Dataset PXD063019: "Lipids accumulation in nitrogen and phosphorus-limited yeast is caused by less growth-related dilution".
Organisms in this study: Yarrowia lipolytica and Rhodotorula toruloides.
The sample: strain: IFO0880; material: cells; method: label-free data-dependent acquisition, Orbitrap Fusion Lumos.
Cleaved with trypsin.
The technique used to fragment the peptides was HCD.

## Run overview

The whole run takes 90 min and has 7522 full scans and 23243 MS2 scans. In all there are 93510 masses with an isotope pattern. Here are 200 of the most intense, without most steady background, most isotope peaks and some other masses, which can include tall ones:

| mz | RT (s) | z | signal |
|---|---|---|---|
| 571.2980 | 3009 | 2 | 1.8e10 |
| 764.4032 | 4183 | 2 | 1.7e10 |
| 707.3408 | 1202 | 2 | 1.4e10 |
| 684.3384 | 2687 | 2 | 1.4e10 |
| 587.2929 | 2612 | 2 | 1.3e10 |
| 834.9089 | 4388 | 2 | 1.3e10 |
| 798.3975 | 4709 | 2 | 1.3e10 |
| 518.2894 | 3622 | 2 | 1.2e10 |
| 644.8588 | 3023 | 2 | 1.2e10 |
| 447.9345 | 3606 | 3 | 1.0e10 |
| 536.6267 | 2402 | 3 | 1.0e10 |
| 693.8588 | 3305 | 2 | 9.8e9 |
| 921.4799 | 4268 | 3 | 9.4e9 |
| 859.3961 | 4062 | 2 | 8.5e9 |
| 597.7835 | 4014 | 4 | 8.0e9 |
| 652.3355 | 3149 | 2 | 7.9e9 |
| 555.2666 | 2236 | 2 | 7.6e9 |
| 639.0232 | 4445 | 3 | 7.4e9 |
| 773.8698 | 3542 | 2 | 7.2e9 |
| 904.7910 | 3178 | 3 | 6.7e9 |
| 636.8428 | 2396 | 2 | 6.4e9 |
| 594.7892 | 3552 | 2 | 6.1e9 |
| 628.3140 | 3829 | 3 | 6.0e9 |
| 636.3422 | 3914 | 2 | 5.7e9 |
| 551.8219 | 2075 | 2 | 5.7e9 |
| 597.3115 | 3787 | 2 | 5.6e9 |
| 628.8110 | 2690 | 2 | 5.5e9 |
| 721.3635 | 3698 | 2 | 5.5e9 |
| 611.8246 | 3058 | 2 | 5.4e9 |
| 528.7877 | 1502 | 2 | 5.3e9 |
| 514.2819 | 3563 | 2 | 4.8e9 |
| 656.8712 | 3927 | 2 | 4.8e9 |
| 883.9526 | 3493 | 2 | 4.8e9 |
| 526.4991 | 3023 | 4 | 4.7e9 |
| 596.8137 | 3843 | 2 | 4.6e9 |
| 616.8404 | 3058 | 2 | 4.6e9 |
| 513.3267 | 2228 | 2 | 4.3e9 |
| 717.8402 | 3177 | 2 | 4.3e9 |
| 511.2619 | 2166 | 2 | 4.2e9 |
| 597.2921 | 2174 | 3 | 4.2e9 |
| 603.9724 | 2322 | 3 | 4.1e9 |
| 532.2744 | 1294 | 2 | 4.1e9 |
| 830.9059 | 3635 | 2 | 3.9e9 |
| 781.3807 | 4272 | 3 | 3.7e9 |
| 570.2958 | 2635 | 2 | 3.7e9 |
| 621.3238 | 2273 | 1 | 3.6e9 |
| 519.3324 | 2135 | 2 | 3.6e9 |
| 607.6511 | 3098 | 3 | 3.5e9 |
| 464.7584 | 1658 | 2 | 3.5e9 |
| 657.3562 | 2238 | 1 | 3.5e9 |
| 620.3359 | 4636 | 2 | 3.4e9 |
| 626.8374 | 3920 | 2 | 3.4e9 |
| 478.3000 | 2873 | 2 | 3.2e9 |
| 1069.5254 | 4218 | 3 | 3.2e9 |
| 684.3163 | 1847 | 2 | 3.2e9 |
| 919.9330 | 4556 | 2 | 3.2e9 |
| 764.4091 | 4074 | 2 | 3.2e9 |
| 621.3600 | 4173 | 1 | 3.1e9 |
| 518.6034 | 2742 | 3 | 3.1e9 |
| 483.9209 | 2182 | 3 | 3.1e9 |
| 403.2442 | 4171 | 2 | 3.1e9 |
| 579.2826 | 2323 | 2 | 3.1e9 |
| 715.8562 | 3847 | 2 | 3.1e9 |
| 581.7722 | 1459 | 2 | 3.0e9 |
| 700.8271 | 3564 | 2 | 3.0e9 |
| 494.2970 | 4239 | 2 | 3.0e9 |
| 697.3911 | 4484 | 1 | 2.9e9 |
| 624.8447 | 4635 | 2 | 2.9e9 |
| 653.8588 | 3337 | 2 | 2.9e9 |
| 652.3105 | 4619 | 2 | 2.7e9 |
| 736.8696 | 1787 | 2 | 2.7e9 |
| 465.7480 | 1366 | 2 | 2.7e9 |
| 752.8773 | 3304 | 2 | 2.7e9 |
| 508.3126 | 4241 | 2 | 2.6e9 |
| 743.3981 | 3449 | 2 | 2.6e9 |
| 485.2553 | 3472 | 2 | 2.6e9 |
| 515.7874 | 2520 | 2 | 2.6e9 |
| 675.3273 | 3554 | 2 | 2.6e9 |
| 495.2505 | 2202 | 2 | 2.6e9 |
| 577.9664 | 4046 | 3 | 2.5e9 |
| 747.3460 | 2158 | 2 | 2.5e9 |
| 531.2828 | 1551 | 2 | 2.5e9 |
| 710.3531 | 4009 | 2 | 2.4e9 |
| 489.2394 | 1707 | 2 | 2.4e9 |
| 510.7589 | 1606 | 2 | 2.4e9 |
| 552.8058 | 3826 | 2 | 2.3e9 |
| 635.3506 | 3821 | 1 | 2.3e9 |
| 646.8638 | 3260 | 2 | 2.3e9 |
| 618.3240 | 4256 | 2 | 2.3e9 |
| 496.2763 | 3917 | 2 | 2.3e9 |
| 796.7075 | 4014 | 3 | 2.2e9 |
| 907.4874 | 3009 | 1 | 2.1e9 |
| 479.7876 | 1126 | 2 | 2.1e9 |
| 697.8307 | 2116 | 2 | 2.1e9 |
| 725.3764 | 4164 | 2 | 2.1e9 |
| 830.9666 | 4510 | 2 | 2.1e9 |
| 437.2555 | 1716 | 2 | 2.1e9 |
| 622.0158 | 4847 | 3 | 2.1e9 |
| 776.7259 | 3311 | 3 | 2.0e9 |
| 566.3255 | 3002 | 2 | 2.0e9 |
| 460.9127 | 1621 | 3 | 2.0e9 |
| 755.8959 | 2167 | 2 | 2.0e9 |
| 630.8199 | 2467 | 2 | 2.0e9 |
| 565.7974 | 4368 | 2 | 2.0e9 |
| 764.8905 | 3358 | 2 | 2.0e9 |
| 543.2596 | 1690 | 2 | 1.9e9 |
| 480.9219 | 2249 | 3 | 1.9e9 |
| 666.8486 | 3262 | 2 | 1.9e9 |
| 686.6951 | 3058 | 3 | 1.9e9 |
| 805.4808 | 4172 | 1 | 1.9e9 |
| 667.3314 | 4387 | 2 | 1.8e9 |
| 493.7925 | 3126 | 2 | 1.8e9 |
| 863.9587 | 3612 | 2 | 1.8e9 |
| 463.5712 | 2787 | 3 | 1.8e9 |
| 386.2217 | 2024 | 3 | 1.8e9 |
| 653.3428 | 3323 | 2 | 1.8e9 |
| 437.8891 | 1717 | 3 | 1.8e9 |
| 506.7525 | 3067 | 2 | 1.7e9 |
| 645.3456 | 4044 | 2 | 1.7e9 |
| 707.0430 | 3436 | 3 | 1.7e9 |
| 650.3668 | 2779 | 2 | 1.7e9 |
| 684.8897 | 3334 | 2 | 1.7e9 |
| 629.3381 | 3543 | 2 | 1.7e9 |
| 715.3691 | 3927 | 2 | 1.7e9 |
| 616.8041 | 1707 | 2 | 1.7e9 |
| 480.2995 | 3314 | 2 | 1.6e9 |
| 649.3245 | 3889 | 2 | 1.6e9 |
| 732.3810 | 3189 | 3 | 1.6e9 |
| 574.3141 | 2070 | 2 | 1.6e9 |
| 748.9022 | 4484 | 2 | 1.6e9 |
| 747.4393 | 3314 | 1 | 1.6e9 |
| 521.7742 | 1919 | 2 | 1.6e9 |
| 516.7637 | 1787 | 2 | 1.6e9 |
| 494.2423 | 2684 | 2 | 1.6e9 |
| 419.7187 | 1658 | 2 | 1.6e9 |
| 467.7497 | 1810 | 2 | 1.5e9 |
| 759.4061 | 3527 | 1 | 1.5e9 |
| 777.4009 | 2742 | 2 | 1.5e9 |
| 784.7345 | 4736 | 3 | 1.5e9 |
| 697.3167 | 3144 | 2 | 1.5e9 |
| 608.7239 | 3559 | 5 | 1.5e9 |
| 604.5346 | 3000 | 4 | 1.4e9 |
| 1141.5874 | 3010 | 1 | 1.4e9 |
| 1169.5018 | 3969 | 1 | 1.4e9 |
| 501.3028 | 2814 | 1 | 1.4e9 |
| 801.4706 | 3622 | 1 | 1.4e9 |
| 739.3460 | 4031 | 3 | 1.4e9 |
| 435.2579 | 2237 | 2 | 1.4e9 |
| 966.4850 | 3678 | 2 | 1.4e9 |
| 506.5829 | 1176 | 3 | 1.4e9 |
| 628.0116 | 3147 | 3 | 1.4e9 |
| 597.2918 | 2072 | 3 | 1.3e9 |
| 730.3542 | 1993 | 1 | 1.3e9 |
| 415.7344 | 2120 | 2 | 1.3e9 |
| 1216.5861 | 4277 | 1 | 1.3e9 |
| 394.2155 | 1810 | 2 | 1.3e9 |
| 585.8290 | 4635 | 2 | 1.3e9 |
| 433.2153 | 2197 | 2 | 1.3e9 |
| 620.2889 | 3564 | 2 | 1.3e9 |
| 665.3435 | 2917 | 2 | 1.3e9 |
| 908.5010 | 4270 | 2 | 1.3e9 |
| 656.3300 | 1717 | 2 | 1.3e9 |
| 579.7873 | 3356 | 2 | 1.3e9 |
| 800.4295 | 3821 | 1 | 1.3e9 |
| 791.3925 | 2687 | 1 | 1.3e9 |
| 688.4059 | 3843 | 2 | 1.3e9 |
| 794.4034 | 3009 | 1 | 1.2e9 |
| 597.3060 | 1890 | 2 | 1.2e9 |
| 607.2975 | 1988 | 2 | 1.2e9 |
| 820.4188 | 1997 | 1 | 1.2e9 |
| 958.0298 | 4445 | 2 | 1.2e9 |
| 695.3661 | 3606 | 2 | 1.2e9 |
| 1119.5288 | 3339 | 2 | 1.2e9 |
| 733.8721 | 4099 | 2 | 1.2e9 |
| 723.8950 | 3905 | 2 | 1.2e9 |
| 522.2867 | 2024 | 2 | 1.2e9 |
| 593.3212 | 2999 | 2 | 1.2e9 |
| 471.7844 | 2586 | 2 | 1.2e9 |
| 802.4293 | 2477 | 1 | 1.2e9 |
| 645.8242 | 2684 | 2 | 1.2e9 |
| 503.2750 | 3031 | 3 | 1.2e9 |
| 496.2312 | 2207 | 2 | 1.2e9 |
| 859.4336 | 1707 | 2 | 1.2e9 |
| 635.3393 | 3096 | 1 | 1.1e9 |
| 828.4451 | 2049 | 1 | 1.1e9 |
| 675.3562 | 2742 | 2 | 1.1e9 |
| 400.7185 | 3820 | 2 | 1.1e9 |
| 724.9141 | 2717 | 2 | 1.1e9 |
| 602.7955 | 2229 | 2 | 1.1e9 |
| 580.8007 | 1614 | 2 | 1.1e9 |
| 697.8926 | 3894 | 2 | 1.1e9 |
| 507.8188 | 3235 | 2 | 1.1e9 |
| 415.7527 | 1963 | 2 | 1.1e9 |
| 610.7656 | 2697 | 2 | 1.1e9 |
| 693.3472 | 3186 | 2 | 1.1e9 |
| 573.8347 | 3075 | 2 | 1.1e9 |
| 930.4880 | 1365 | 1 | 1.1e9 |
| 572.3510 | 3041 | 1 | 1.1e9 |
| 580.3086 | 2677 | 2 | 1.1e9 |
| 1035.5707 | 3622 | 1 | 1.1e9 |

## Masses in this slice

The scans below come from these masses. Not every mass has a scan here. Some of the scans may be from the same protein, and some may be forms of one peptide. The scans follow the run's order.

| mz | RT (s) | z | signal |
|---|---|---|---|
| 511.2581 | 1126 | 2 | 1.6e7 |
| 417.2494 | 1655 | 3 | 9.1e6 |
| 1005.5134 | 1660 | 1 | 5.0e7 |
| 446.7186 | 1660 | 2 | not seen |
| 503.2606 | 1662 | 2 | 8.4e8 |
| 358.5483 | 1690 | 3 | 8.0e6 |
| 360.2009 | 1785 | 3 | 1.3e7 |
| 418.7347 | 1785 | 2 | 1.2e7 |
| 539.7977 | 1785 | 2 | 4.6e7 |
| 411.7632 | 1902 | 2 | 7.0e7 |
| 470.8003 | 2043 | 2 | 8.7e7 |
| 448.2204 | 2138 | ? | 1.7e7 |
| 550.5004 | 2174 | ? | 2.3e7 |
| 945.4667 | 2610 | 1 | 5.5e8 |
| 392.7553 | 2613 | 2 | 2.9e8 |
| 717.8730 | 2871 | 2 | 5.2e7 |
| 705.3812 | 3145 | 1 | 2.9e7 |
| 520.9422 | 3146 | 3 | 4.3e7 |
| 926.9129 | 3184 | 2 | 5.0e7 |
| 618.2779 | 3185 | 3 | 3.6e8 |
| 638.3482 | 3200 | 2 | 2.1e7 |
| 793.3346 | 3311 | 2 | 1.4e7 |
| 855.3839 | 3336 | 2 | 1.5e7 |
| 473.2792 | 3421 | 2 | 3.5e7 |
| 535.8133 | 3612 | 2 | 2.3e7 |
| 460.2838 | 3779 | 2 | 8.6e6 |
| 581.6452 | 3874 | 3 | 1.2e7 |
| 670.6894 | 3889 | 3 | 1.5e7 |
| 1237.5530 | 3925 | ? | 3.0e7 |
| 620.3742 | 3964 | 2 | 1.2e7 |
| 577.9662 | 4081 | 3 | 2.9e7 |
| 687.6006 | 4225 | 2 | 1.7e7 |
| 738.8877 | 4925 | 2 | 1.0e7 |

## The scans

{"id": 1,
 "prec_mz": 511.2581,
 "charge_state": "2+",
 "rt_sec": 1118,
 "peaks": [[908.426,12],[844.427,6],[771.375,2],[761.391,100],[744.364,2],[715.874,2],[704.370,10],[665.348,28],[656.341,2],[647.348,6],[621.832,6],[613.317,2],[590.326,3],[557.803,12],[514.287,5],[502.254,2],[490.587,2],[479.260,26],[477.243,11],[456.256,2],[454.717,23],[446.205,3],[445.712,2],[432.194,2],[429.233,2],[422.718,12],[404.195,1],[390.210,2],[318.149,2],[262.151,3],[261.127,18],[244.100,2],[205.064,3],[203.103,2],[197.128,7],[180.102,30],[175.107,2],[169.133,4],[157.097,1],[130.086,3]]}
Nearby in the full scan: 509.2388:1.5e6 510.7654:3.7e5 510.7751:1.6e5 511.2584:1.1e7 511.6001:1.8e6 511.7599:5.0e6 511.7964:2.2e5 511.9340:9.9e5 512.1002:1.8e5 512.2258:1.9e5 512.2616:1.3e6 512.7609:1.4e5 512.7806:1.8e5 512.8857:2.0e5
Fragment annotation: 761.391 -> y8; 479.260 -> parent-CH4SO++; 454.717 -> y9++; 261.127 -> b2; 908.426 -> y9; 422.718 -> y9-CH4SO++; 477.243 -> y4; 704.370 -> y7; 197.128 -> b2-CH4SO; 647.348 -> y6; 844.427 -> y9-CH4SO; 446.205 -> y9-NH3++; 262.151 -> y2; 590.326 -> y5; 205.064 -> internal-M[Oxidation]G; 318.149 -> b3; 390.210 -> y3; 445.712 -> y9-H2O++; 744.364 -> y8-NH3; 432.194 -> b5; 502.254 -> parent-H2O++; 404.195 -> a5
Best candidate: IM[Oxidation]GGGLSQSR
Certainty: secure, 99%

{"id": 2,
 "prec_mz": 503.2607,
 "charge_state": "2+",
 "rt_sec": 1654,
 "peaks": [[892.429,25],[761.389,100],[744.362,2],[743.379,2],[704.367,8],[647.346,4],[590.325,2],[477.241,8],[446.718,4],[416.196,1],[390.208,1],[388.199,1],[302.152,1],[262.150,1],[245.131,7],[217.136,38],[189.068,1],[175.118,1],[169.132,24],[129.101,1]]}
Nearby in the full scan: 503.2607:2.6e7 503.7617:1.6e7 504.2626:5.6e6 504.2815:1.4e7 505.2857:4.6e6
Relative to scan 1, the neutral mass is about 15.99 Da lighter. The peaks in common include that scan's y2, y3, y4, y5, y6, y7 and y8. Moved by the same mass, divided by the ion's charge: scan 1's b2 to 245.131, b3 to 302.152, b5 to 416.196, y9 to 892.429, y9++ to 446.718.
Fragment annotation: 761.389 -> y8; 217.136 -> a2; 892.429 -> y9; 704.367 -> y7; 477.241 -> y4; 245.131 -> b2; 446.718 -> y9++; 647.346 -> y6; 590.325 -> y5; 744.362 -> b8; 743.379 -> y8-H2O; 175.118 -> y1; 302.152 -> b3; 390.208 -> y3; 189.068 -> internal-MG; 262.150 -> y2; 388.199 -> a5; 416.196 -> b5
Best candidate: IMGGGLSQSR
Certainty: secure, 99%

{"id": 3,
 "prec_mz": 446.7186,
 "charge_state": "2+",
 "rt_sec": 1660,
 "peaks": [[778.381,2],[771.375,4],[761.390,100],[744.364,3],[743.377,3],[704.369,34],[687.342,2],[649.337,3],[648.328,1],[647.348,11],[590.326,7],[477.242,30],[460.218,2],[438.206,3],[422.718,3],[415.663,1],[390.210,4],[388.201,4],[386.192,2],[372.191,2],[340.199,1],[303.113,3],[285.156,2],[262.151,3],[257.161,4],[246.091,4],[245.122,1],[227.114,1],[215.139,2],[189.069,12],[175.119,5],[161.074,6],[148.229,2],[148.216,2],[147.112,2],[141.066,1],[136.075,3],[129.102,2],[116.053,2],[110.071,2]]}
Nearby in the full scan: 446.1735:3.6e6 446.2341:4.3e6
Compared with scan 2, the neutral mass is about 113.08 Da lighter. The peaks in common include that scan's y1, y2, y3, y4, y5, y6, y7 and y8. Shifted by that mass: scan 2's b3 to 189.069 (b2 here), b5 to 303.113 (b4 here).
Fragment annotation: 761.390 -> y8; 704.369 -> y7; 477.242 -> y4; 189.069 -> b2; 647.348 -> y6; 590.326 -> y5; 161.074 -> a2; 175.119 -> y1; 390.210 -> y3; 246.091 -> b3; 438.206 -> parent-NH3++; 743.377 -> y8-H2O; 744.364 -> y8-NH3; 262.151 -> y2; 303.113 -> b4; 285.156 -> internal-GGGL; 687.342 -> y7-NH3; 460.218 -> y4-NH3; 372.191 -> y8-H2O++; 245.122 -> y2-NH3
Best candidate: MGGGLSQSR
Certainty: secure, 99%

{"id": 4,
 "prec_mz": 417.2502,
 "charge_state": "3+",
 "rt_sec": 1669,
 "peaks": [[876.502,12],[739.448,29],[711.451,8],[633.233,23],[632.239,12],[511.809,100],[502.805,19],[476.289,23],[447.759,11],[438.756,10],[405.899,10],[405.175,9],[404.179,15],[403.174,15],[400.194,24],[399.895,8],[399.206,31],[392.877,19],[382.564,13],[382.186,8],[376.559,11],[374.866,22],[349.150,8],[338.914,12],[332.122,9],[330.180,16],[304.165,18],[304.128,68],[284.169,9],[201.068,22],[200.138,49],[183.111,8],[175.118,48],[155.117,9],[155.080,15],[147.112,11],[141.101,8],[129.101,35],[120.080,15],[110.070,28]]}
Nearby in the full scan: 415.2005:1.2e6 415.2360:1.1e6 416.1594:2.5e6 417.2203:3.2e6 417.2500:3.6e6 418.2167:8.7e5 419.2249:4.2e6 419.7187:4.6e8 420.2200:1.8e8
Fragment annotation: none made
Best candidate: none found

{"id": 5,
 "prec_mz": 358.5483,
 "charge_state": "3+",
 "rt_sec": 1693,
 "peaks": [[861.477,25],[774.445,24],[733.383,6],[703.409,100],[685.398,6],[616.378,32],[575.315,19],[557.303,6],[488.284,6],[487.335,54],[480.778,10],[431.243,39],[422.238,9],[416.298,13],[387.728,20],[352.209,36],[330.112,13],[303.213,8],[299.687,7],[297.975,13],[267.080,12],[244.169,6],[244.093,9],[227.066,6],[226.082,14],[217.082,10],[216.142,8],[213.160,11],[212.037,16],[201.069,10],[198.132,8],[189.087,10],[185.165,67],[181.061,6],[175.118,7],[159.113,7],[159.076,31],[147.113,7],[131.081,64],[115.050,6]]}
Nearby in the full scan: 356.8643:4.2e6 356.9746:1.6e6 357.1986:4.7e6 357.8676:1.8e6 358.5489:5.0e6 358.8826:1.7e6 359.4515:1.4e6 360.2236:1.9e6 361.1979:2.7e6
Fragment annotation: 703.409 -> y6; 185.165 -> a2; 131.081 -> internal-SA-CO; 487.335 -> y4; 431.243 -> y8++; 352.209 -> y6++; 616.378 -> y5; 159.076 -> internal-SA; 861.477 -> y8; 774.445 -> y7; 387.728 -> y7++; 416.298 -> y3; 213.160 -> b2; 189.087 -> internal-SE-CO; 217.082 -> internal-SE; 480.778 -> y9++; 422.238 -> y8-H2O++; 303.213 -> y2; 147.113 -> y1; 299.687 -> y5-H2O++; 244.169 -> y4++; 685.398 -> y6-H2O
Best candidate: LVSASEALRK
Certainty: secure, 99%

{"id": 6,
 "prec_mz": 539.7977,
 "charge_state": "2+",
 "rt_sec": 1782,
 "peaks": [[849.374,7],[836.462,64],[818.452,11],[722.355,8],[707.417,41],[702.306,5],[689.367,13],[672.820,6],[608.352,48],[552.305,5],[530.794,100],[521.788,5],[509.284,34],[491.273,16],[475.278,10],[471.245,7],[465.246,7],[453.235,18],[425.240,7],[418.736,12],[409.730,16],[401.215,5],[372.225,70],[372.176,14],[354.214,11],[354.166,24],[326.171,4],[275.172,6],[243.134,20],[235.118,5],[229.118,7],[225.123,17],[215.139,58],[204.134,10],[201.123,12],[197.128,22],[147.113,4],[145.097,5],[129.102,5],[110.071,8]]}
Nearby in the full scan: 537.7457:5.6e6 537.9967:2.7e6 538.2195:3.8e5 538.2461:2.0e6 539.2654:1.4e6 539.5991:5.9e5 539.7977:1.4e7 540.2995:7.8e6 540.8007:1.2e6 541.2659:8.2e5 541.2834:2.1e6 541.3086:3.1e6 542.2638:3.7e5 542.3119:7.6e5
Fragment annotation: 530.794 -> parent-H2O++; 372.225 -> y4; 836.462 -> y8; 215.139 -> a2; 608.352 -> y6; 707.417 -> y7; 509.284 -> y5; 354.166 -> b3-H2O; 243.134 -> b2; 453.235 -> b4-H2O; 225.123 -> b2-H2O; 409.730 -> y8-H2O++; 372.176 -> b3; 689.367 -> b6-H2O; 418.736 -> y8++; 201.123 -> internal-EV-CO; 354.214 -> y7++; 818.452 -> y8-H2O; 204.134 -> y2; 475.278 -> y9++; 110.071 -> Imm-H; 229.118 -> internal-EV; 471.245 -> b4; 465.246 -> internal-EVVH; 275.172 -> y3; 235.118 -> internal-HP; 129.102 -> y1-H2O; 552.305 -> b5-H2O; 147.113 -> y1
Best candidate: ELEVVHPAGK
Certainty: secure, 99%

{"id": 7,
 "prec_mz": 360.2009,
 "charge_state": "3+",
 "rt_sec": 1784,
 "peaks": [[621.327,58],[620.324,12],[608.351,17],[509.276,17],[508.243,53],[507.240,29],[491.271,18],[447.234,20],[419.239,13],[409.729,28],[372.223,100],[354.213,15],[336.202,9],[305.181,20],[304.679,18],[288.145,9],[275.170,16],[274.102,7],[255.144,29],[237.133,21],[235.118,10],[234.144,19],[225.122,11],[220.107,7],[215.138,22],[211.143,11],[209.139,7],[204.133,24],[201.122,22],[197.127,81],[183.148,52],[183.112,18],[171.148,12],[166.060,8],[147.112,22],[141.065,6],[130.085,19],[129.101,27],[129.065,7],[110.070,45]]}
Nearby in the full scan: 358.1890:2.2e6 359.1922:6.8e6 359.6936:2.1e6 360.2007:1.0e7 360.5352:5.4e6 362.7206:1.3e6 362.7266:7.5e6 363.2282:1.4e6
The same neutral mass as scan 6, in a different charge state and at about the same time. Shared peaks include scan 6's y1, y2, y3, y4, y5, y6 and y7++.
Fragment annotation: 372.223 -> y4; 110.070 -> Imm-H; 255.144 -> y5++; 409.729 -> y8-H2O++; 129.101 -> y1-H2O; 204.133 -> y2; 215.138 -> a2; 147.112 -> y1; 237.133 -> internal-VH; 130.085 -> y1-NH3; 304.679 -> y6++; 509.276 -> y5; 608.351 -> y6; 275.170 -> y3; 354.213 -> y7++; 225.122 -> b2-H2O; 235.118 -> internal-HP; 336.202 -> internal-VVH; 209.139 -> internal-VH-CO; 129.065 -> internal-AG
Best candidate: ELEVVHPAGK
Certainty: secure, 99%

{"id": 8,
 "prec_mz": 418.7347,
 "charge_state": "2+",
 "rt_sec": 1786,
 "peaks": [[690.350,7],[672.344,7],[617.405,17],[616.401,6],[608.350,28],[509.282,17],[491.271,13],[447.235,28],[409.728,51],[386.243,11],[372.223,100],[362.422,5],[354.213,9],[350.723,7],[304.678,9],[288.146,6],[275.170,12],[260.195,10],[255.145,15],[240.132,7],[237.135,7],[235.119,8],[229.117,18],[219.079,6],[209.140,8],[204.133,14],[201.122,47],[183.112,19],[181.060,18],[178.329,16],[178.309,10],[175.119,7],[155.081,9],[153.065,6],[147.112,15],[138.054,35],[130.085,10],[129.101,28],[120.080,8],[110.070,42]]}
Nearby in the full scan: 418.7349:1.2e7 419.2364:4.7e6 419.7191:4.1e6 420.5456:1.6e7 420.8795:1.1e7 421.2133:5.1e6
Against scan 6, the neutral mass is about 242.13 Da lighter. The two peak together, so the shorter may have broken off the longer in the ion source. The peaks in common include scan 6's y1, y2, y3, y4, y5, y6 and y7++. Moved by the same mass: that scan's b4 to 229.117 (b2 here).
Fragment annotation: 372.223 -> y4; 409.728 -> parent-H2O++; 201.122 -> a2; 110.070 -> Imm-H; 608.350 -> y6; 447.235 -> b4-H2O; 129.101 -> y1-H2O; 229.117 -> b2; 509.282 -> y5; 147.112 -> y1; 255.145 -> y5++; 204.133 -> y2; 275.170 -> y3; 130.085 -> y1-NH3; 304.678 -> y6++; 354.213 -> y7++; 209.140 -> internal-VH-CO; 235.119 -> internal-HP; 672.344 -> b7-H2O; 237.135 -> internal-VH; 690.350 -> b7
Best candidate: EVVHPAGK
Certainty: secure, 99%

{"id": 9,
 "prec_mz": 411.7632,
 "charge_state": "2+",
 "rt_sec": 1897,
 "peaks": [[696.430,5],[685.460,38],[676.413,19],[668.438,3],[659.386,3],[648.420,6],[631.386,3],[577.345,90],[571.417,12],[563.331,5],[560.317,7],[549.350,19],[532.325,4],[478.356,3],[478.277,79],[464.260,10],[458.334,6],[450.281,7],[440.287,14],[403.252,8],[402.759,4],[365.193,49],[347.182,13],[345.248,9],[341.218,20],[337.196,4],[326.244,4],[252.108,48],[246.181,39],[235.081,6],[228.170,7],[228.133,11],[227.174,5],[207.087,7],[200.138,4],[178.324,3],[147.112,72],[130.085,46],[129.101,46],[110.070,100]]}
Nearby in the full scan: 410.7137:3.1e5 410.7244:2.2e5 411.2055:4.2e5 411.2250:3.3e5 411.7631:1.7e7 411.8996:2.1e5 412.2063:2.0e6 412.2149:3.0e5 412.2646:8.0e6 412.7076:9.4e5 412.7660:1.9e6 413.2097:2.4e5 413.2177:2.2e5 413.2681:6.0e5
Fragment annotation: 110.070 -> Imm-H; 577.345 -> b5; 478.277 -> b4; 147.112 -> y1; 365.193 -> b3; 252.108 -> b2; 129.101 -> y1-H2O; 130.085 -> y1-NH3; 246.181 -> y2; 685.460 -> y6; 341.218 -> internal-NIL; 549.350 -> a5; 676.413 -> b6; 440.287 -> internal-NILV; 347.182 -> b3-H2O; 571.417 -> y5; 228.133 -> internal-NI; 345.248 -> y3; 403.252 -> parent-NH3++; 450.281 -> a4; 228.170 -> y2-H2O; 560.317 -> b5-NH3; 458.334 -> y4; 235.081 -> b2-NH3; 648.420 -> a6; 227.174 -> internal-IL; 402.759 -> parent-H2O++; 337.196 -> a3; 326.244 -> internal-ILV; 200.138 -> internal-NI-CO; 659.386 -> b6-NH3; 668.438 -> y6-NH3
Best candidate: HNILVVK
Certainty: secure, 99%

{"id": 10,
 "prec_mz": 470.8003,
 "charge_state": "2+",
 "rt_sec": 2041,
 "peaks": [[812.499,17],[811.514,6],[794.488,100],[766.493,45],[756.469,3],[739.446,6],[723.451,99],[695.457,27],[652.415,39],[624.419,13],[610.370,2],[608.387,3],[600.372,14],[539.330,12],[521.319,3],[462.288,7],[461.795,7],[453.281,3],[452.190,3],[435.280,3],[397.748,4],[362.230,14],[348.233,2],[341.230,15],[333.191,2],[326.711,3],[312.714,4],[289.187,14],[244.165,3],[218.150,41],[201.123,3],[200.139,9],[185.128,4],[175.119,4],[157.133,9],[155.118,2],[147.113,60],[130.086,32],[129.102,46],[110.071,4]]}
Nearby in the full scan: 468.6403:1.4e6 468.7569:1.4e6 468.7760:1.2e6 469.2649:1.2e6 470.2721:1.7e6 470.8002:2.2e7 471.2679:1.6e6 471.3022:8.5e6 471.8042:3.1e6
Fragment annotation: 794.488 -> b8; 723.451 -> b7; 147.113 -> y1; 129.102 -> y1-H2O; 766.493 -> a8; 218.150 -> y2; 652.415 -> b6; 130.086 -> y1-NH3; 695.457 -> a7; 341.230 -> b3; 600.372 -> y6; 362.230 -> b7++; 289.187 -> y3; 624.419 -> a6; 539.330 -> b5; 157.133 -> a2; 200.139 -> y2-H2O; 462.288 -> parent-NH3++; 461.795 -> parent-H2O++; 739.446 -> y7-NH3; 185.128 -> b2; 397.748 -> b8++; 756.469 -> y7; 326.711 -> b6++; 201.123 -> y2-NH3; 521.319 -> b5-H2O; 435.280 -> y8++
Best candidate: AIRPTLAAK
Certainty: secure, 99%

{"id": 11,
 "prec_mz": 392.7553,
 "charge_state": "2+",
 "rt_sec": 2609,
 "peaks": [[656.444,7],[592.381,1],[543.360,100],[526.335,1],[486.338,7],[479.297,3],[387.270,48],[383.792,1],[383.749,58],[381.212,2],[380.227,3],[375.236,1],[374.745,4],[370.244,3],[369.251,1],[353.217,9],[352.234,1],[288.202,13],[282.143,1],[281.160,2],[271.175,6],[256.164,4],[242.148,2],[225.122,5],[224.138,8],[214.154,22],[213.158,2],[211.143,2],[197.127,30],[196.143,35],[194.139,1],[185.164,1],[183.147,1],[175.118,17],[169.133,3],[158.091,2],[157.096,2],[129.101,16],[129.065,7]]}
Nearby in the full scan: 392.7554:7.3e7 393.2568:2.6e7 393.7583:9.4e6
Fragment annotation: 543.360 -> y5; 383.749 -> parent-H2O++; 387.270 -> y3; 214.154 -> a2; 175.118 -> y1; 129.101 -> internal-GV-CO; 288.202 -> y2; 224.138 -> b2-H2O; 656.444 -> y6; 486.338 -> y4; 271.175 -> a3; 225.122 -> b2-NH3; 256.164 -> internal-GVV; 370.244 -> y3-NH3; 479.297 -> b5-H2O; 380.227 -> b4-H2O; 157.096 -> internal-GV; 381.212 -> b4-NH3; 158.091 -> y1-NH3; 242.148 -> b2; 281.160 -> b3-H2O; 213.158 -> internal-VL; 526.335 -> y5-NH3; 185.164 -> internal-VL-CO; 592.381 -> b6-H2O; 282.143 -> b3-NH3; 369.251 -> internal-IGVV
Best candidate: QIGVVLR
Certainty: secure, 99%

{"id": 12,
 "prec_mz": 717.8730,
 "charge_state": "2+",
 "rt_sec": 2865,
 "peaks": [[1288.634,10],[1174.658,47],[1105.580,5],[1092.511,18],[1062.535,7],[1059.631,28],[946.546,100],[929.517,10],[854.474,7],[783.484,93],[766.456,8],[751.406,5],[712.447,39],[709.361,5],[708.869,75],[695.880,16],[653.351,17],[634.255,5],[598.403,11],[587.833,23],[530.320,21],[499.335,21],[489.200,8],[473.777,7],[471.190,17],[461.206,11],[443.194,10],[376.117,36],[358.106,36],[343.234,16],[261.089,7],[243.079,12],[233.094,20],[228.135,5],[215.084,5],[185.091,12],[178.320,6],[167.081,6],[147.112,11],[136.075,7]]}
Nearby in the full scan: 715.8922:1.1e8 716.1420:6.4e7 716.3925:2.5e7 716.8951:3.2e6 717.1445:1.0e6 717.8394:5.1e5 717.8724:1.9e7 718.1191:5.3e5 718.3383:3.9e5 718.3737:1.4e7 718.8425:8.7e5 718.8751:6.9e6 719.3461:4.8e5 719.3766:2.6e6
Fragment annotation: 946.546 -> y8; 783.484 -> y7; 708.869 -> parent-H2O++; 1174.658 -> y10; 712.447 -> y6; 358.106 -> b3-H2O; 376.117 -> b3; 1059.631 -> y9; 587.833 -> y10++; 530.320 -> y9++; 499.335 -> y4; 233.094 -> a2; 1092.511 -> b9; 653.351 -> y11++; 471.190 -> b4-H2O; 343.234 -> y3; 243.079 -> b2-H2O; 598.403 -> y5; 461.206 -> a4; 147.112 -> y1; 1288.634 -> b11; 929.517 -> y8-NH3; 766.456 -> y7-NH3; 489.200 -> b4; 473.777 -> y8++; 261.089 -> b2; 136.075 -> Imm-Y; 709.361 -> parent-NH3++; 634.255 -> b5-H2O
Best candidate: EMDLYANVRPVK
Certainty: secure, 99%

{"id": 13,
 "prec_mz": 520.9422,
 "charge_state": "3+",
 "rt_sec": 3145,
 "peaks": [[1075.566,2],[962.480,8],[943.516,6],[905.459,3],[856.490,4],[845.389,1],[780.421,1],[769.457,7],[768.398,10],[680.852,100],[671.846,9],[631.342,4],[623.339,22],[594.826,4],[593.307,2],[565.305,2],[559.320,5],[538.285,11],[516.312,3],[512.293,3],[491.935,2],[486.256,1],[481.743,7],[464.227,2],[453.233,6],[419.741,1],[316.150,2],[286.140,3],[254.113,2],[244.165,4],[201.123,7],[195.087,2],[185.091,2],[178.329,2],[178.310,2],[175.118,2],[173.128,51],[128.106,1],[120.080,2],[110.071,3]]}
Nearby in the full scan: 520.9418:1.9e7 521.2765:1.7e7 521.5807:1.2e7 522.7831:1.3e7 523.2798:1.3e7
Fragment annotation: 680.852 -> y12++; 173.128 -> a2; 623.339 -> y11++; 538.285 -> y9++; 768.398 -> y6; 671.846 -> y12-H2O++; 962.480 -> y8; 201.123 -> b2; 481.743 -> y8++; 453.233 -> y7++; 594.826 -> y10++; 631.342 -> y5; 905.459 -> y7; 286.140 -> internal-IDG; 110.071 -> Imm-H; 516.312 -> y4; 175.118 -> y1; 1075.566 -> y9; 316.150 -> b3; 195.087 -> internal-GH; 491.935 -> y13+++; 486.256 -> b5
Best candidate: SIDGLLGHHDLVER
Certainty: secure, 99%

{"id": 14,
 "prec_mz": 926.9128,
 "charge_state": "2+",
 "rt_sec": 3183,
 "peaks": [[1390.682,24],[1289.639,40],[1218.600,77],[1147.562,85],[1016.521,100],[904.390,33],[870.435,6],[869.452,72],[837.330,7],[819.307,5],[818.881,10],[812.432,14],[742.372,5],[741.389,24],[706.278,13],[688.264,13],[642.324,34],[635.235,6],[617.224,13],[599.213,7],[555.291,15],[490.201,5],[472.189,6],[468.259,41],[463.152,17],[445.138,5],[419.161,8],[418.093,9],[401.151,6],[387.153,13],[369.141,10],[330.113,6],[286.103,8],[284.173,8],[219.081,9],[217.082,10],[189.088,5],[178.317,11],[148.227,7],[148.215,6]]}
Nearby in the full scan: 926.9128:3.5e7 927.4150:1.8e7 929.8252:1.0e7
Fragment annotation: 1016.521 -> y10; 869.452 -> y9; 468.259 -> y4; 642.324 -> y6; 741.389 -> y7; 555.291 -> y5; 812.432 -> y8; 688.264 -> b6; 617.224 -> b5; 217.082 -> b2; 219.081 -> internal-AM[Oxidation]; 284.173 -> y2; 599.213 -> b5-H2O; 330.113 -> internal-C[Nethylmaleimide]T; 472.189 -> internal-C[Nethylmaleimide]TAA; 401.151 -> internal-C[Nethylmaleimide]TA; 189.088 -> a2; 445.138 -> b3
Best candidate: SEC[Nethylmaleimide]TAAM[Oxidation]FGAVSSPSHK with an M+2 precursor
Certainty: secure, 99%

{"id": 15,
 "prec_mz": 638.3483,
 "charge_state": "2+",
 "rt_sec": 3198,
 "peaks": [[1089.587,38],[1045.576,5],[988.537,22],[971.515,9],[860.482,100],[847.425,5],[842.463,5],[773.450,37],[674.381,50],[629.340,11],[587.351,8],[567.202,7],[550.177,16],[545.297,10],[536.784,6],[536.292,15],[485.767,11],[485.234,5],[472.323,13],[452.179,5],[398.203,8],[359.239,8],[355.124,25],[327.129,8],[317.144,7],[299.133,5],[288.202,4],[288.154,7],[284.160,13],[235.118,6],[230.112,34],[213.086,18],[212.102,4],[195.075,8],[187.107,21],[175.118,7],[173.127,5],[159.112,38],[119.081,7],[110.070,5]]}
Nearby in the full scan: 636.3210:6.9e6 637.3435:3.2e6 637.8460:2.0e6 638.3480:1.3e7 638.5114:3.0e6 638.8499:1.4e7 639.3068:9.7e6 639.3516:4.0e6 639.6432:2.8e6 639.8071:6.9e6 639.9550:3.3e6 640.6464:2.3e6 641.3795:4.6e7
Fragment annotation: 860.482 -> y8; 674.381 -> y6; 1089.587 -> y10; 159.112 -> a2; 773.450 -> y7; 230.112 -> internal-TQ; 988.537 -> y9; 187.107 -> b2; 536.292 -> y10-H2O++; 472.323 -> y4; 629.340 -> parent-H2O++; 485.767 -> y9-H2O++; 545.297 -> y10++; 971.515 -> y9-NH3; 359.239 -> y3; 398.203 -> b4-H2O; 587.351 -> y5; 288.154 -> b3; 175.118 -> y1; 317.144 -> internal-TQS; 536.784 -> y10-NH3++; 485.234 -> b5-H2O; 842.463 -> y8-H2O; 299.133 -> internal-TQS-H2O; 212.102 -> internal-TQ-H2O; 288.202 -> y2
Best candidate: SVTQSVSDLALR
Certainty: secure, 99%

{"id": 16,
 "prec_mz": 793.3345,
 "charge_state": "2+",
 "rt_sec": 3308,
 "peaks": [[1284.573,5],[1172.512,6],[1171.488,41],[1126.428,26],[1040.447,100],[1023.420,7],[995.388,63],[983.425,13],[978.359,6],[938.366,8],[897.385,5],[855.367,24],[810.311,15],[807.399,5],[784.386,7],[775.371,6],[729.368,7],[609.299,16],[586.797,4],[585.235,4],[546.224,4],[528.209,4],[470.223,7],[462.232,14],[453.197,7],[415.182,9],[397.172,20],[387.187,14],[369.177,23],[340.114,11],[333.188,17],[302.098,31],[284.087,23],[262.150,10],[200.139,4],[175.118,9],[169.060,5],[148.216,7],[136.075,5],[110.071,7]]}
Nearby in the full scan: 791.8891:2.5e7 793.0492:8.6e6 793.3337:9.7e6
Fragment annotation: 302.098 -> b3; 284.087 -> b3-H2O; 397.172 -> b4-H2O; 333.188 -> y3; 609.299 -> y5; 387.187 -> a4; 462.232 -> y4; 262.150 -> y2; 175.118 -> y1; 415.182 -> b4; 169.060 -> b2-H2O; 585.235 -> y9++
Best candidate: EGDLM[Oxidation]GQC[Nethylmaleimide]FEASR with an M+2 precursor
Certainty: probable, 90%

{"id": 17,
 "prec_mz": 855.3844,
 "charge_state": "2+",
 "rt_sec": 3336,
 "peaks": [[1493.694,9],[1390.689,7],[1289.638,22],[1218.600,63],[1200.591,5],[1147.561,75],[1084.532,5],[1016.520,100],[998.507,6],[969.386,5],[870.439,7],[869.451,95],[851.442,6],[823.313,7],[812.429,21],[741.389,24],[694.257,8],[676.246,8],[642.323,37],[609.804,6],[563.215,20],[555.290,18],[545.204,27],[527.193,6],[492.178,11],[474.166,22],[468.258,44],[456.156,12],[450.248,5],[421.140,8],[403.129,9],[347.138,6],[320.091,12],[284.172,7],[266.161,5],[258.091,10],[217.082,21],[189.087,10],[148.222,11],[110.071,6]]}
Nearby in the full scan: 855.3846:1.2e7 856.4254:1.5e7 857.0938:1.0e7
Fragment annotation: 1016.520 -> y10; 869.451 -> y9; 1147.561 -> y11; 1218.600 -> y12; 468.258 -> y4; 642.323 -> y6; 545.204 -> b6-H2O; 741.389 -> y7; 1289.638 -> y13; 474.166 -> b5-H2O; 812.429 -> y8; 217.082 -> b2; 563.215 -> b6; 555.290 -> y5; 320.091 -> b3; 492.178 -> b5; 189.087 -> a2; 403.129 -> b4-H2O; 1493.694 -> y15; 676.246 -> b7-H2O; 694.257 -> b7; 421.140 -> b4; 1390.689 -> y14; 284.172 -> y2; 823.313 -> b8-H2O; 609.804 -> y12++; 998.507 -> y10-H2O; 347.138 -> internal-CTAA; 110.071 -> Imm-H; 851.442 -> y9-H2O; 969.386 -> b10; 266.161 -> y2-H2O; 450.248 -> y4-H2O; 1200.591 -> y12-H2O
Best candidate: SECTAAMFGAVSSPSHK
Certainty: secure, 99%

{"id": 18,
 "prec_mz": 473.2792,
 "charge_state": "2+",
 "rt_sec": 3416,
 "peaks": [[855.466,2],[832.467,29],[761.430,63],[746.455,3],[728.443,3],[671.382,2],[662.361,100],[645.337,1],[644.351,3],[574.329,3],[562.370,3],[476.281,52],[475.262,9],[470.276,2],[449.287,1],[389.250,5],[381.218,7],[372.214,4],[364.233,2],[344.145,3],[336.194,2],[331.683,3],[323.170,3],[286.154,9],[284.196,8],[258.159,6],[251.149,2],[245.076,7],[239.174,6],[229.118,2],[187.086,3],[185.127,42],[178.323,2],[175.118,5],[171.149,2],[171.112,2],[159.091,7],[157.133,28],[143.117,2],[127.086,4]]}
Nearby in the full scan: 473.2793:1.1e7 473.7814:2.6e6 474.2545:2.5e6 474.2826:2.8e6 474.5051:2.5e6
Fragment annotation: 662.361 -> y5; 761.430 -> y6; 476.281 -> y4; 185.127 -> b2; 832.467 -> y7; 157.133 -> a2; 286.154 -> internal-VW; 284.196 -> b3; 381.218 -> y6++; 159.091 -> Imm-W; 258.159 -> internal-VW-CO; 175.118 -> y1; 389.250 -> y3; 372.214 -> y6-H2O++; 323.170 -> y5-NH3++; 331.683 -> y5++; 644.351 -> y5-H2O; 143.117 -> internal-AV-CO; 470.276 -> b4; 171.112 -> internal-AV; 645.337 -> y5-NH3
Best candidate: LAVWSTIR
Certainty: secure, 99%

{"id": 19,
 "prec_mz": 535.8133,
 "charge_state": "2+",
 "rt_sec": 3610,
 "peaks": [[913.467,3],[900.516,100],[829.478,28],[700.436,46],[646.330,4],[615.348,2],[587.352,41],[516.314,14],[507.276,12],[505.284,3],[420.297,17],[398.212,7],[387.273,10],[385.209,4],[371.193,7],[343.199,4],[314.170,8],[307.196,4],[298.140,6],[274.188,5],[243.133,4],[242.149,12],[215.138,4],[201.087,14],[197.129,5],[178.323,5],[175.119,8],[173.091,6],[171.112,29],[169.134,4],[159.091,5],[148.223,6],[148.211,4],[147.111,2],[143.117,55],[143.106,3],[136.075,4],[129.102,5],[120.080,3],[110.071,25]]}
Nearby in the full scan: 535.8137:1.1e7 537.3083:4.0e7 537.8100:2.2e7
Fragment annotation: 900.516 -> y8; 143.117 -> a2; 700.436 -> y6; 587.352 -> y5; 171.112 -> b2; 829.478 -> y7; 516.314 -> y4; 201.087 -> internal-AE; 242.149 -> b3; 387.273 -> y3; 175.119 -> y1; 314.170 -> internal-AEL; 371.193 -> b4; 173.091 -> internal-AE-CO; 274.188 -> y2; 243.133 -> internal-EL; 343.199 -> a4; 215.138 -> internal-EL-CO; 385.209 -> internal-AELA
Best candidate: AVAELAEIVR
Certainty: secure, 99%

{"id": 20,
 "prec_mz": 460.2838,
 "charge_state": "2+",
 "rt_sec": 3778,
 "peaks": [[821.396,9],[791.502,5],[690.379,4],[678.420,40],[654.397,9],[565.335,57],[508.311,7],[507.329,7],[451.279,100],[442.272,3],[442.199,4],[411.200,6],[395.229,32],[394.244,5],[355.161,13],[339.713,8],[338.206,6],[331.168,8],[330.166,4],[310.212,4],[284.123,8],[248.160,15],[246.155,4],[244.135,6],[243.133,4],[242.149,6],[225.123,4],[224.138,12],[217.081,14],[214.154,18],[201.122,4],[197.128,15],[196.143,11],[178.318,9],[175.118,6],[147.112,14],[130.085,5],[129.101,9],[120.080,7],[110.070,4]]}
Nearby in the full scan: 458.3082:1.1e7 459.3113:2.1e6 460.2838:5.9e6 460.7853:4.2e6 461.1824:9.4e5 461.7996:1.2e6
Fragment annotation: 451.279 -> parent-H2O++; 565.335 -> y5; 678.420 -> y6; 395.229 -> y3; 214.154 -> a2; 248.160 -> y2; 147.112 -> y1; 224.138 -> b2-H2O; 129.101 -> y1-H2O; 654.397 -> b6-H2O; 339.713 -> y6++; 507.329 -> b5-H2O; 120.080 -> Imm-F; 508.311 -> y4; 338.206 -> b3-NH3; 242.149 -> b2; 130.085 -> y1-NH3; 791.502 -> y7; 394.244 -> b4-H2O; 225.123 -> b2-NH3
Best candidate: QLIGIFTK
Certainty: secure, 99%

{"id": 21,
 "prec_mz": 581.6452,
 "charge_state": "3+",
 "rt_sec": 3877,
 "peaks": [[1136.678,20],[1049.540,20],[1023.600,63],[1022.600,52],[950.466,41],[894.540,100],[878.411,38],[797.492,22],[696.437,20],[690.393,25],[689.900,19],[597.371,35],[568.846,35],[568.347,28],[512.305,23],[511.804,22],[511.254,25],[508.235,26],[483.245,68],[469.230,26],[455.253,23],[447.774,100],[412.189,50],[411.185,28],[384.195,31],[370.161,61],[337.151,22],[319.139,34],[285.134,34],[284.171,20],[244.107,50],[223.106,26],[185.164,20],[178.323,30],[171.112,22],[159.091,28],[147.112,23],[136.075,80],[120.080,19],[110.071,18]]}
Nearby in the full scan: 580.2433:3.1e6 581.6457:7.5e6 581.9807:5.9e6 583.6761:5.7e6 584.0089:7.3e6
Fragment annotation: 894.540 -> y8; 447.774 -> y8++; 136.075 -> Imm-Y; 1023.600 -> y10 isotope; 1022.600 -> y10; 568.846 -> y11++ isotope; 597.371 -> y5; 568.347 -> y11++; 159.091 -> Imm-W; 147.112 -> y1; 512.305 -> internal-PTVTI; 511.804 -> y10++; 797.492 -> y7; 284.171 -> y2; 696.437 -> y6; 689.900 -> y13++; 110.071 -> Imm-H
Best candidate: GGSYGWIGAPTVTIVHK
Certainty: secure, 99%

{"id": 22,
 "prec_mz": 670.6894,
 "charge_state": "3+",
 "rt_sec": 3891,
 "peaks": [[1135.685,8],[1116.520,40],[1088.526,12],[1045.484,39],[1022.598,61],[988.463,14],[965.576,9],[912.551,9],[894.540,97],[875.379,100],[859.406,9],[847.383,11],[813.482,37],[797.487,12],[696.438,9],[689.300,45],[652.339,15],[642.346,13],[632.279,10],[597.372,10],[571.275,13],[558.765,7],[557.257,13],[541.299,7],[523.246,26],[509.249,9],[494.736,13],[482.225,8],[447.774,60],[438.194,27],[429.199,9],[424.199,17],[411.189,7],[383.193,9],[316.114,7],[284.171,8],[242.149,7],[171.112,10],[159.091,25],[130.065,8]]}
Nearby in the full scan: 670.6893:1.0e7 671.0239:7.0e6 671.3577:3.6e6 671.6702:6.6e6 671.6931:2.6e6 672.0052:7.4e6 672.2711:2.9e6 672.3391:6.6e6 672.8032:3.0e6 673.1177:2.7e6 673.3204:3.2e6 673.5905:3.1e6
Compared with scan 21, this peptide measures about 267.13 Da heavier. The peaks in common include that scan's y2, y5, y6, y7, y8, y8++ and y10.
Fragment annotation: 875.379 -> b8; 894.540 -> y8; 1022.598 -> y10; 447.774 -> y8++; 689.300 -> b7; 1116.520 -> b11; 1045.484 -> b10; 438.194 -> b8++; 523.246 -> b10++; 159.091 -> Imm-W; 988.463 -> b9; 494.736 -> b9++; 1088.526 -> a11; 797.487 -> y7; 847.383 -> a8; 597.372 -> y5; 171.112 -> internal-IG; 632.279 -> b6; 965.576 -> y9; 696.438 -> y6; 1135.685 -> y11; 284.171 -> y2; 558.765 -> b11++; 242.149 -> internal-IGA
Best candidate: [Gln->pyro-Glu]-QRGGSYGWIGAPTVTIVHK
Certainty: secure, 99%

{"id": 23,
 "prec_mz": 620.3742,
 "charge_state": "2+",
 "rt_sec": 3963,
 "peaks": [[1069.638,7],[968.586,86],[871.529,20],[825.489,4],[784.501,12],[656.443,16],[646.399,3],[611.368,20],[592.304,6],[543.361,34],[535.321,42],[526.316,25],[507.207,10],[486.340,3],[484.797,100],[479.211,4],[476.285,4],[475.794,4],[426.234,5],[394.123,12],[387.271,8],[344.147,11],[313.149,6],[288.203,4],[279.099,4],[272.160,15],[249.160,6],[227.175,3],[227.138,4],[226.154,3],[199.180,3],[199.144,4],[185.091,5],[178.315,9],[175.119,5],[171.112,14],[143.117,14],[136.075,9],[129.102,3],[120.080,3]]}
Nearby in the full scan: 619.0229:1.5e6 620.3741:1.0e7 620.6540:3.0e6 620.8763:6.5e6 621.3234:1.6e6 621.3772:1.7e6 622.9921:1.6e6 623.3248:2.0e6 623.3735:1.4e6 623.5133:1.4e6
Against scan 11, this peptide measures about 455.24 Da heavier. The peaks in common include that scan's y1, y2, y3, y4, y5 and y6.
Fragment annotation: 484.797 -> y9++; 968.586 -> y9; 535.321 -> y10++; 543.361 -> y5; 526.316 -> y10-H2O++; 871.529 -> y8; 611.368 -> parent-H2O++; 656.443 -> y6; 272.160 -> b3; 171.112 -> b2; 143.117 -> a2; 784.501 -> y7; 387.271 -> y3; 1069.638 -> y10; 313.149 -> internal-PSQ; 426.234 -> internal-PSQI; 175.119 -> y1; 185.091 -> internal-PS; 199.144 -> internal-VV; 475.794 -> y9-H2O++; 288.203 -> y2; 476.285 -> y9-NH3++; 486.340 -> y4
Best candidate: GLTPSQIGVVLR
Certainty: secure, 99%

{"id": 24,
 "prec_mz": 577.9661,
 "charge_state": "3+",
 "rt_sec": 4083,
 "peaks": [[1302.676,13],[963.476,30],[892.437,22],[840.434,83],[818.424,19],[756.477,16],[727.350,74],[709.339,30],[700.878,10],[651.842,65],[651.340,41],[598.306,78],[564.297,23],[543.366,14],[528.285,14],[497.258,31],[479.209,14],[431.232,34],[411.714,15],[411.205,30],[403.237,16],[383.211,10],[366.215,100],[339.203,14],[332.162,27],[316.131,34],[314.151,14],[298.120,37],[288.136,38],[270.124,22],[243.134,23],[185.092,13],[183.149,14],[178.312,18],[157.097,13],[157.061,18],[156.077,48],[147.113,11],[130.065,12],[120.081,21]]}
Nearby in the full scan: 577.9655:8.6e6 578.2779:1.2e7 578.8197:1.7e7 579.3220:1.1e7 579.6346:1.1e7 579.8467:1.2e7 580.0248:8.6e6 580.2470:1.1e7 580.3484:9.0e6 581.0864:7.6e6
Fragment annotation: 651.340 -> y11++; 431.232 -> b4; 963.476 -> y8; 332.162 -> b3; 892.437 -> y7; 120.081 -> Imm-F; 403.237 -> a4; 528.285 -> b5; 314.151 -> b3-H2O; 339.203 -> internal-PLQ; 157.097 -> a2; 185.092 -> b2; 147.113 -> y1; 700.878 -> y12++
Best candidate: PSFVPLQAGFEHFQK
Certainty: secure, 99%

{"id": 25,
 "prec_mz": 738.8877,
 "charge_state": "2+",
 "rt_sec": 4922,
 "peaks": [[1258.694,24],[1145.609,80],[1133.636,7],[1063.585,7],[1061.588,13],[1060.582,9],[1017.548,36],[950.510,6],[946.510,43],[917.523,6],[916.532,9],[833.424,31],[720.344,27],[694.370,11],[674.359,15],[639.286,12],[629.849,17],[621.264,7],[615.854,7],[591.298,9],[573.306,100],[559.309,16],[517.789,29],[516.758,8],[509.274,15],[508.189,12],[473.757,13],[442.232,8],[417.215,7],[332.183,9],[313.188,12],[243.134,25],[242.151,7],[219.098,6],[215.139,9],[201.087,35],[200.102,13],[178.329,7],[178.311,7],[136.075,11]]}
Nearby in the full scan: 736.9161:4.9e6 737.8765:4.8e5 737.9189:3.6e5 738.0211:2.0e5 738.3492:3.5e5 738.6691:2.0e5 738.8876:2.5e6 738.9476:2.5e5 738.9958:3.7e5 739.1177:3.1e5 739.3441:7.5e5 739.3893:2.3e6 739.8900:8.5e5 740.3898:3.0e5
Fragment annotation: 573.306 -> b10++; 1145.609 -> b10; 946.510 -> b8; 1017.548 -> b9; 201.087 -> y2-H2O; 833.424 -> b7; 720.344 -> b6; 1258.694 -> b11; 629.849 -> b11++; 509.274 -> b9++; 473.757 -> b8++; 313.188 -> internal-IAQ; 694.370 -> b12++; 332.183 -> y3; 591.298 -> b5; 442.232 -> y4-H2O; 242.151 -> internal-QL; 417.215 -> b7++; 219.098 -> y2
Best candidate: PDQLHEIIAQIEA
Certainty: secure, 99%

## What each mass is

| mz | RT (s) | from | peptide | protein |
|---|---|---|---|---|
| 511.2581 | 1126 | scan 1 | IM[Oxidation]GGGLSQSR | BY PROTMAP: gi|472587108|gb|EMS24607.1| T-complex protein 1 subunit theta [Rhodosporidium toruloides NP11] gi|647394706|emb|CDR35939.1| RHTO0S01e10594g1_1 [Rhodosporidium toruloides] (A0A0K3C6U1) |
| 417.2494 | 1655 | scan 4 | unknown | - |
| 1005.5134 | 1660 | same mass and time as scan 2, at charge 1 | IMGGGLSQSR | BY PROTMAP: gi|472587108|gb|EMS24607.1| T-complex protein 1 subunit theta [Rhodosporidium toruloides NP11] gi|647394706|emb|CDR35939.1| RHTO0S01e10594g1_1 [Rhodosporidium toruloides] (A0A0K3C6U1) |
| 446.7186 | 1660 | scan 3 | MGGGLSQSR | BY PROTMAP: gi|472587108|gb|EMS24607.1| T-complex protein 1 subunit theta [Rhodosporidium toruloides NP11] gi|647394706|emb|CDR35939.1| RHTO0S01e10594g1_1 [Rhodosporidium toruloides] (A0A0K3C6U1) |
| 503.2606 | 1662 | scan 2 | IMGGGLSQSR | BY PROTMAP: gi|472587108|gb|EMS24607.1| T-complex protein 1 subunit theta [Rhodosporidium toruloides NP11] gi|647394706|emb|CDR35939.1| RHTO0S01e10594g1_1 [Rhodosporidium toruloides] (A0A0K3C6U1) |
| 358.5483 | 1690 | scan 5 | LVSASEALRK | Exocyst complex protein EXO70 (A0A0K3CBH8) |
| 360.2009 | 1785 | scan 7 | ELEVVHPAGK | BY PROTMAP: gi|472587108|gb|EMS24607.1| T-complex protein 1 subunit theta [Rhodosporidium toruloides NP11] gi|647394706|emb|CDR35939.1| RHTO0S01e10594g1_1 [Rhodosporidium toruloides] (A0A0K3C6U1) |
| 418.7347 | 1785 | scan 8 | EVVHPAGK | BY PROTMAP: gi|472587108|gb|EMS24607.1| T-complex protein 1 subunit theta [Rhodosporidium toruloides NP11] gi|647394706|emb|CDR35939.1| RHTO0S01e10594g1_1 [Rhodosporidium toruloides] (A0A0K3C6U1) |
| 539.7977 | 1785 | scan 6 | ELEVVHPAGK | BY PROTMAP: gi|472587108|gb|EMS24607.1| T-complex protein 1 subunit theta [Rhodosporidium toruloides NP11] gi|647394706|emb|CDR35939.1| RHTO0S01e10594g1_1 [Rhodosporidium toruloides] (A0A0K3C6U1) |
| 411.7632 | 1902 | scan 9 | HNILVVK | BY PROTMAP: gi|472587108|gb|EMS24607.1| T-complex protein 1 subunit theta [Rhodosporidium toruloides NP11] gi|647394706|emb|CDR35939.1| RHTO0S01e10594g1_1 [Rhodosporidium toruloides] (A0A0K3C6U1) |
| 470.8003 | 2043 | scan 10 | AIRPTLAAK | BY PROTMAP: gi|472587108|gb|EMS24607.1| T-complex protein 1 subunit theta [Rhodosporidium toruloides NP11] gi|647394706|emb|CDR35939.1| RHTO0S01e10594g1_1 [Rhodosporidium toruloides] (A0A0K3C6U1) |
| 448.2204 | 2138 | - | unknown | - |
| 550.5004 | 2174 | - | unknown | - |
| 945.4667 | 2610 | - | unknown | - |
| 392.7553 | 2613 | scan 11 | QIGVVLR | 40S ribosomal protein S13, variant (A0A061BLG3) |
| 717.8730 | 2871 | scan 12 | EMDLYANVRPVK | BY PROTMAP: gi|472586130|gb|EMS23658.1| homoisocitrate dehydrogenase [Rhodosporidium toruloides NP11] gi|647397786|emb|CDR41047.1| RHTO0S05e11166g1_1 [Rhodosporidium toruloides] (A0A0K3CNQ1) |
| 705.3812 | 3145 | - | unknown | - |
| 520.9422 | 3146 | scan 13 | SIDGLLGHHDLVER | Exocyst complex protein EXO70 (A0A0K3CBH8) |
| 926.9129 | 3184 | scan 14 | SEC[Nethylmaleimide]TAAM[Oxidation]FGAVSSPSHK with an M+2 precursor | BY PROTMAP: gi|472586130|gb|EMS23658.1| homoisocitrate dehydrogenase [Rhodosporidium toruloides NP11] gi|647397786|emb|CDR41047.1| RHTO0S05e11166g1_1 [Rhodosporidium toruloides] (A0A0K3CNQ1) |
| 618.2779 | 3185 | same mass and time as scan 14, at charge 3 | SEC[Nethylmaleimide]TAAM[Oxidation]FGAVSSPSHK with an M+2 precursor | BY PROTMAP: gi|472586130|gb|EMS23658.1| homoisocitrate dehydrogenase [Rhodosporidium toruloides NP11] gi|647397786|emb|CDR41047.1| RHTO0S05e11166g1_1 [Rhodosporidium toruloides] (A0A0K3CNQ1) |
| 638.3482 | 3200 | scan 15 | SVTQSVSDLALR | Proteasome subunit alpha type (A0A061ASZ8) |
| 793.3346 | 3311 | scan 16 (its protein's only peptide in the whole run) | EGDLM[Oxidation]GQC[Nethylmaleimide]FEASR with an M+2 precursor | BY PROTMAP: gi|342319659|gb|EGU11606.1| WD-repeat-containing protein [Rhodotorula glutinis ATCC 204091] (A0A0K3CJV1) (rests on one peptide) |
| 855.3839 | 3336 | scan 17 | SECTAAMFGAVSSPSHK | BY PROTMAP: gi|472586130|gb|EMS23658.1| homoisocitrate dehydrogenase [Rhodosporidium toruloides NP11] gi|647397786|emb|CDR41047.1| RHTO0S05e11166g1_1 [Rhodosporidium toruloides] (A0A0K3CNQ1) |
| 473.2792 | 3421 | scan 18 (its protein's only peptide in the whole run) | LAVWSTIR | BY PROTMAP: gi|342319659|gb|EGU11606.1| WD-repeat-containing protein [Rhodotorula glutinis ATCC 204091] (A0A0K3CJV1) (rests on one peptide) |
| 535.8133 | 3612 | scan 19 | AVAELAEIVR | BY PROTMAP: gi|472587108|gb|EMS24607.1| T-complex protein 1 subunit theta [Rhodosporidium toruloides NP11] gi|647394706|emb|CDR35939.1| RHTO0S01e10594g1_1 [Rhodosporidium toruloides] (A0A0K3C6U1) |
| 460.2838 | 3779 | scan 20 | QLIGIFTK | Exocyst complex protein EXO70 (A0A0K3CBH8) |
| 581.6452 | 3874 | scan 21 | GGSYGWIGAPTVTIVHK | BY PROTMAP: gi|472586130|gb|EMS23658.1| homoisocitrate dehydrogenase [Rhodosporidium toruloides NP11] gi|647397786|emb|CDR41047.1| RHTO0S05e11166g1_1 [Rhodosporidium toruloides] (A0A0K3CNQ1) |
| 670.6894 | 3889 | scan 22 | [Gln->pyro-Glu]-QRGGSYGWIGAPTVTIVHK | BY PROTMAP: gi|472586130|gb|EMS23658.1| homoisocitrate dehydrogenase [Rhodosporidium toruloides NP11] gi|647397786|emb|CDR41047.1| RHTO0S05e11166g1_1 [Rhodosporidium toruloides] (A0A0K3CNQ1) |
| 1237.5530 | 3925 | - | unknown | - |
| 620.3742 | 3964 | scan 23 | GLTPSQIGVVLR | 40S ribosomal protein S13, variant (A0A061BLG3) |
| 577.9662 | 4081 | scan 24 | PSFVPLQAGFEHFQK | BY PROTMAP: gi|472586130|gb|EMS23658.1| homoisocitrate dehydrogenase [Rhodosporidium toruloides NP11] gi|647397786|emb|CDR41047.1| RHTO0S05e11166g1_1 [Rhodosporidium toruloides] (A0A0K3CNQ1) |
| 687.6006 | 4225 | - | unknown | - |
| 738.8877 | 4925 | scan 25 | PDQLHEIIAQIEA | Proteasome subunit alpha type (A0A061ASZ8) |

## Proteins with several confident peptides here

- Scans 1, 2, 3, 6, 7, 8, 9, 10 and 19: 7 peptides of BY PROTMAP: gi|472587108|gb|EMS24607.1| T-complex protein 1 subunit theta [Rhodosporidium toruloides NP11] gi|647394706|emb|CDR35939.1| RHTO0S01e10594g1_1 [Rhodosporidium toruloides] (FGENESH: predicted gene_2.419, A0A0K3C6U1). These scans cover residues 33-42, 83-92, 171-179, 216-225 and 317-323 of its 555 residues.
- Scans 5, 13 and 20: 3 peptides of Exocyst complex protein EXO70 (FGENESH: predicted gene_3.555, A0A0K3CBH8). These scans cover residues 86-99, 123-132 and 155-162 of its 661 residues.
- Scans 11 and 23: 2 peptides of 40S ribosomal protein S13, variant (AAT19DRAFT_11141, A0A061BLG3). These scans cover residues 44-55 of its 151 residues.
- Scans 12, 14, 17, 21, 22 and 24: 5 peptides of BY PROTMAP: gi|472586130|gb|EMS23658.1| homoisocitrate dehydrogenase [Rhodosporidium toruloides NP11] gi|647397786|emb|CDR41047.1| RHTO0S05e11166g1_1 [Rhodosporidium toruloides] (FGENESH: predicted gene_12.323, A0A0K3CNQ1). These scans cover residues 44-58, 73-89, 103-114 and 183-201 of its 363 residues.
- Scans 15 and 25: 2 peptides of Proteasome subunit alpha type (FGENESH: predicted gene_12.150, A0A061ASZ8). These scans cover residues 111-122 and 232-244 of its 244 residues.
- Scans 16 and 18: 2 peptides of BY PROTMAP: gi|342319659|gb|EGU11606.1| WD-repeat-containing protein [Rhodotorula glutinis ATCC 204091] (FGENESH: predicted gene_6.259, A0A0K3CJV1). These scans cover residues 388-395 and 1307-1319 of its 2125 residues.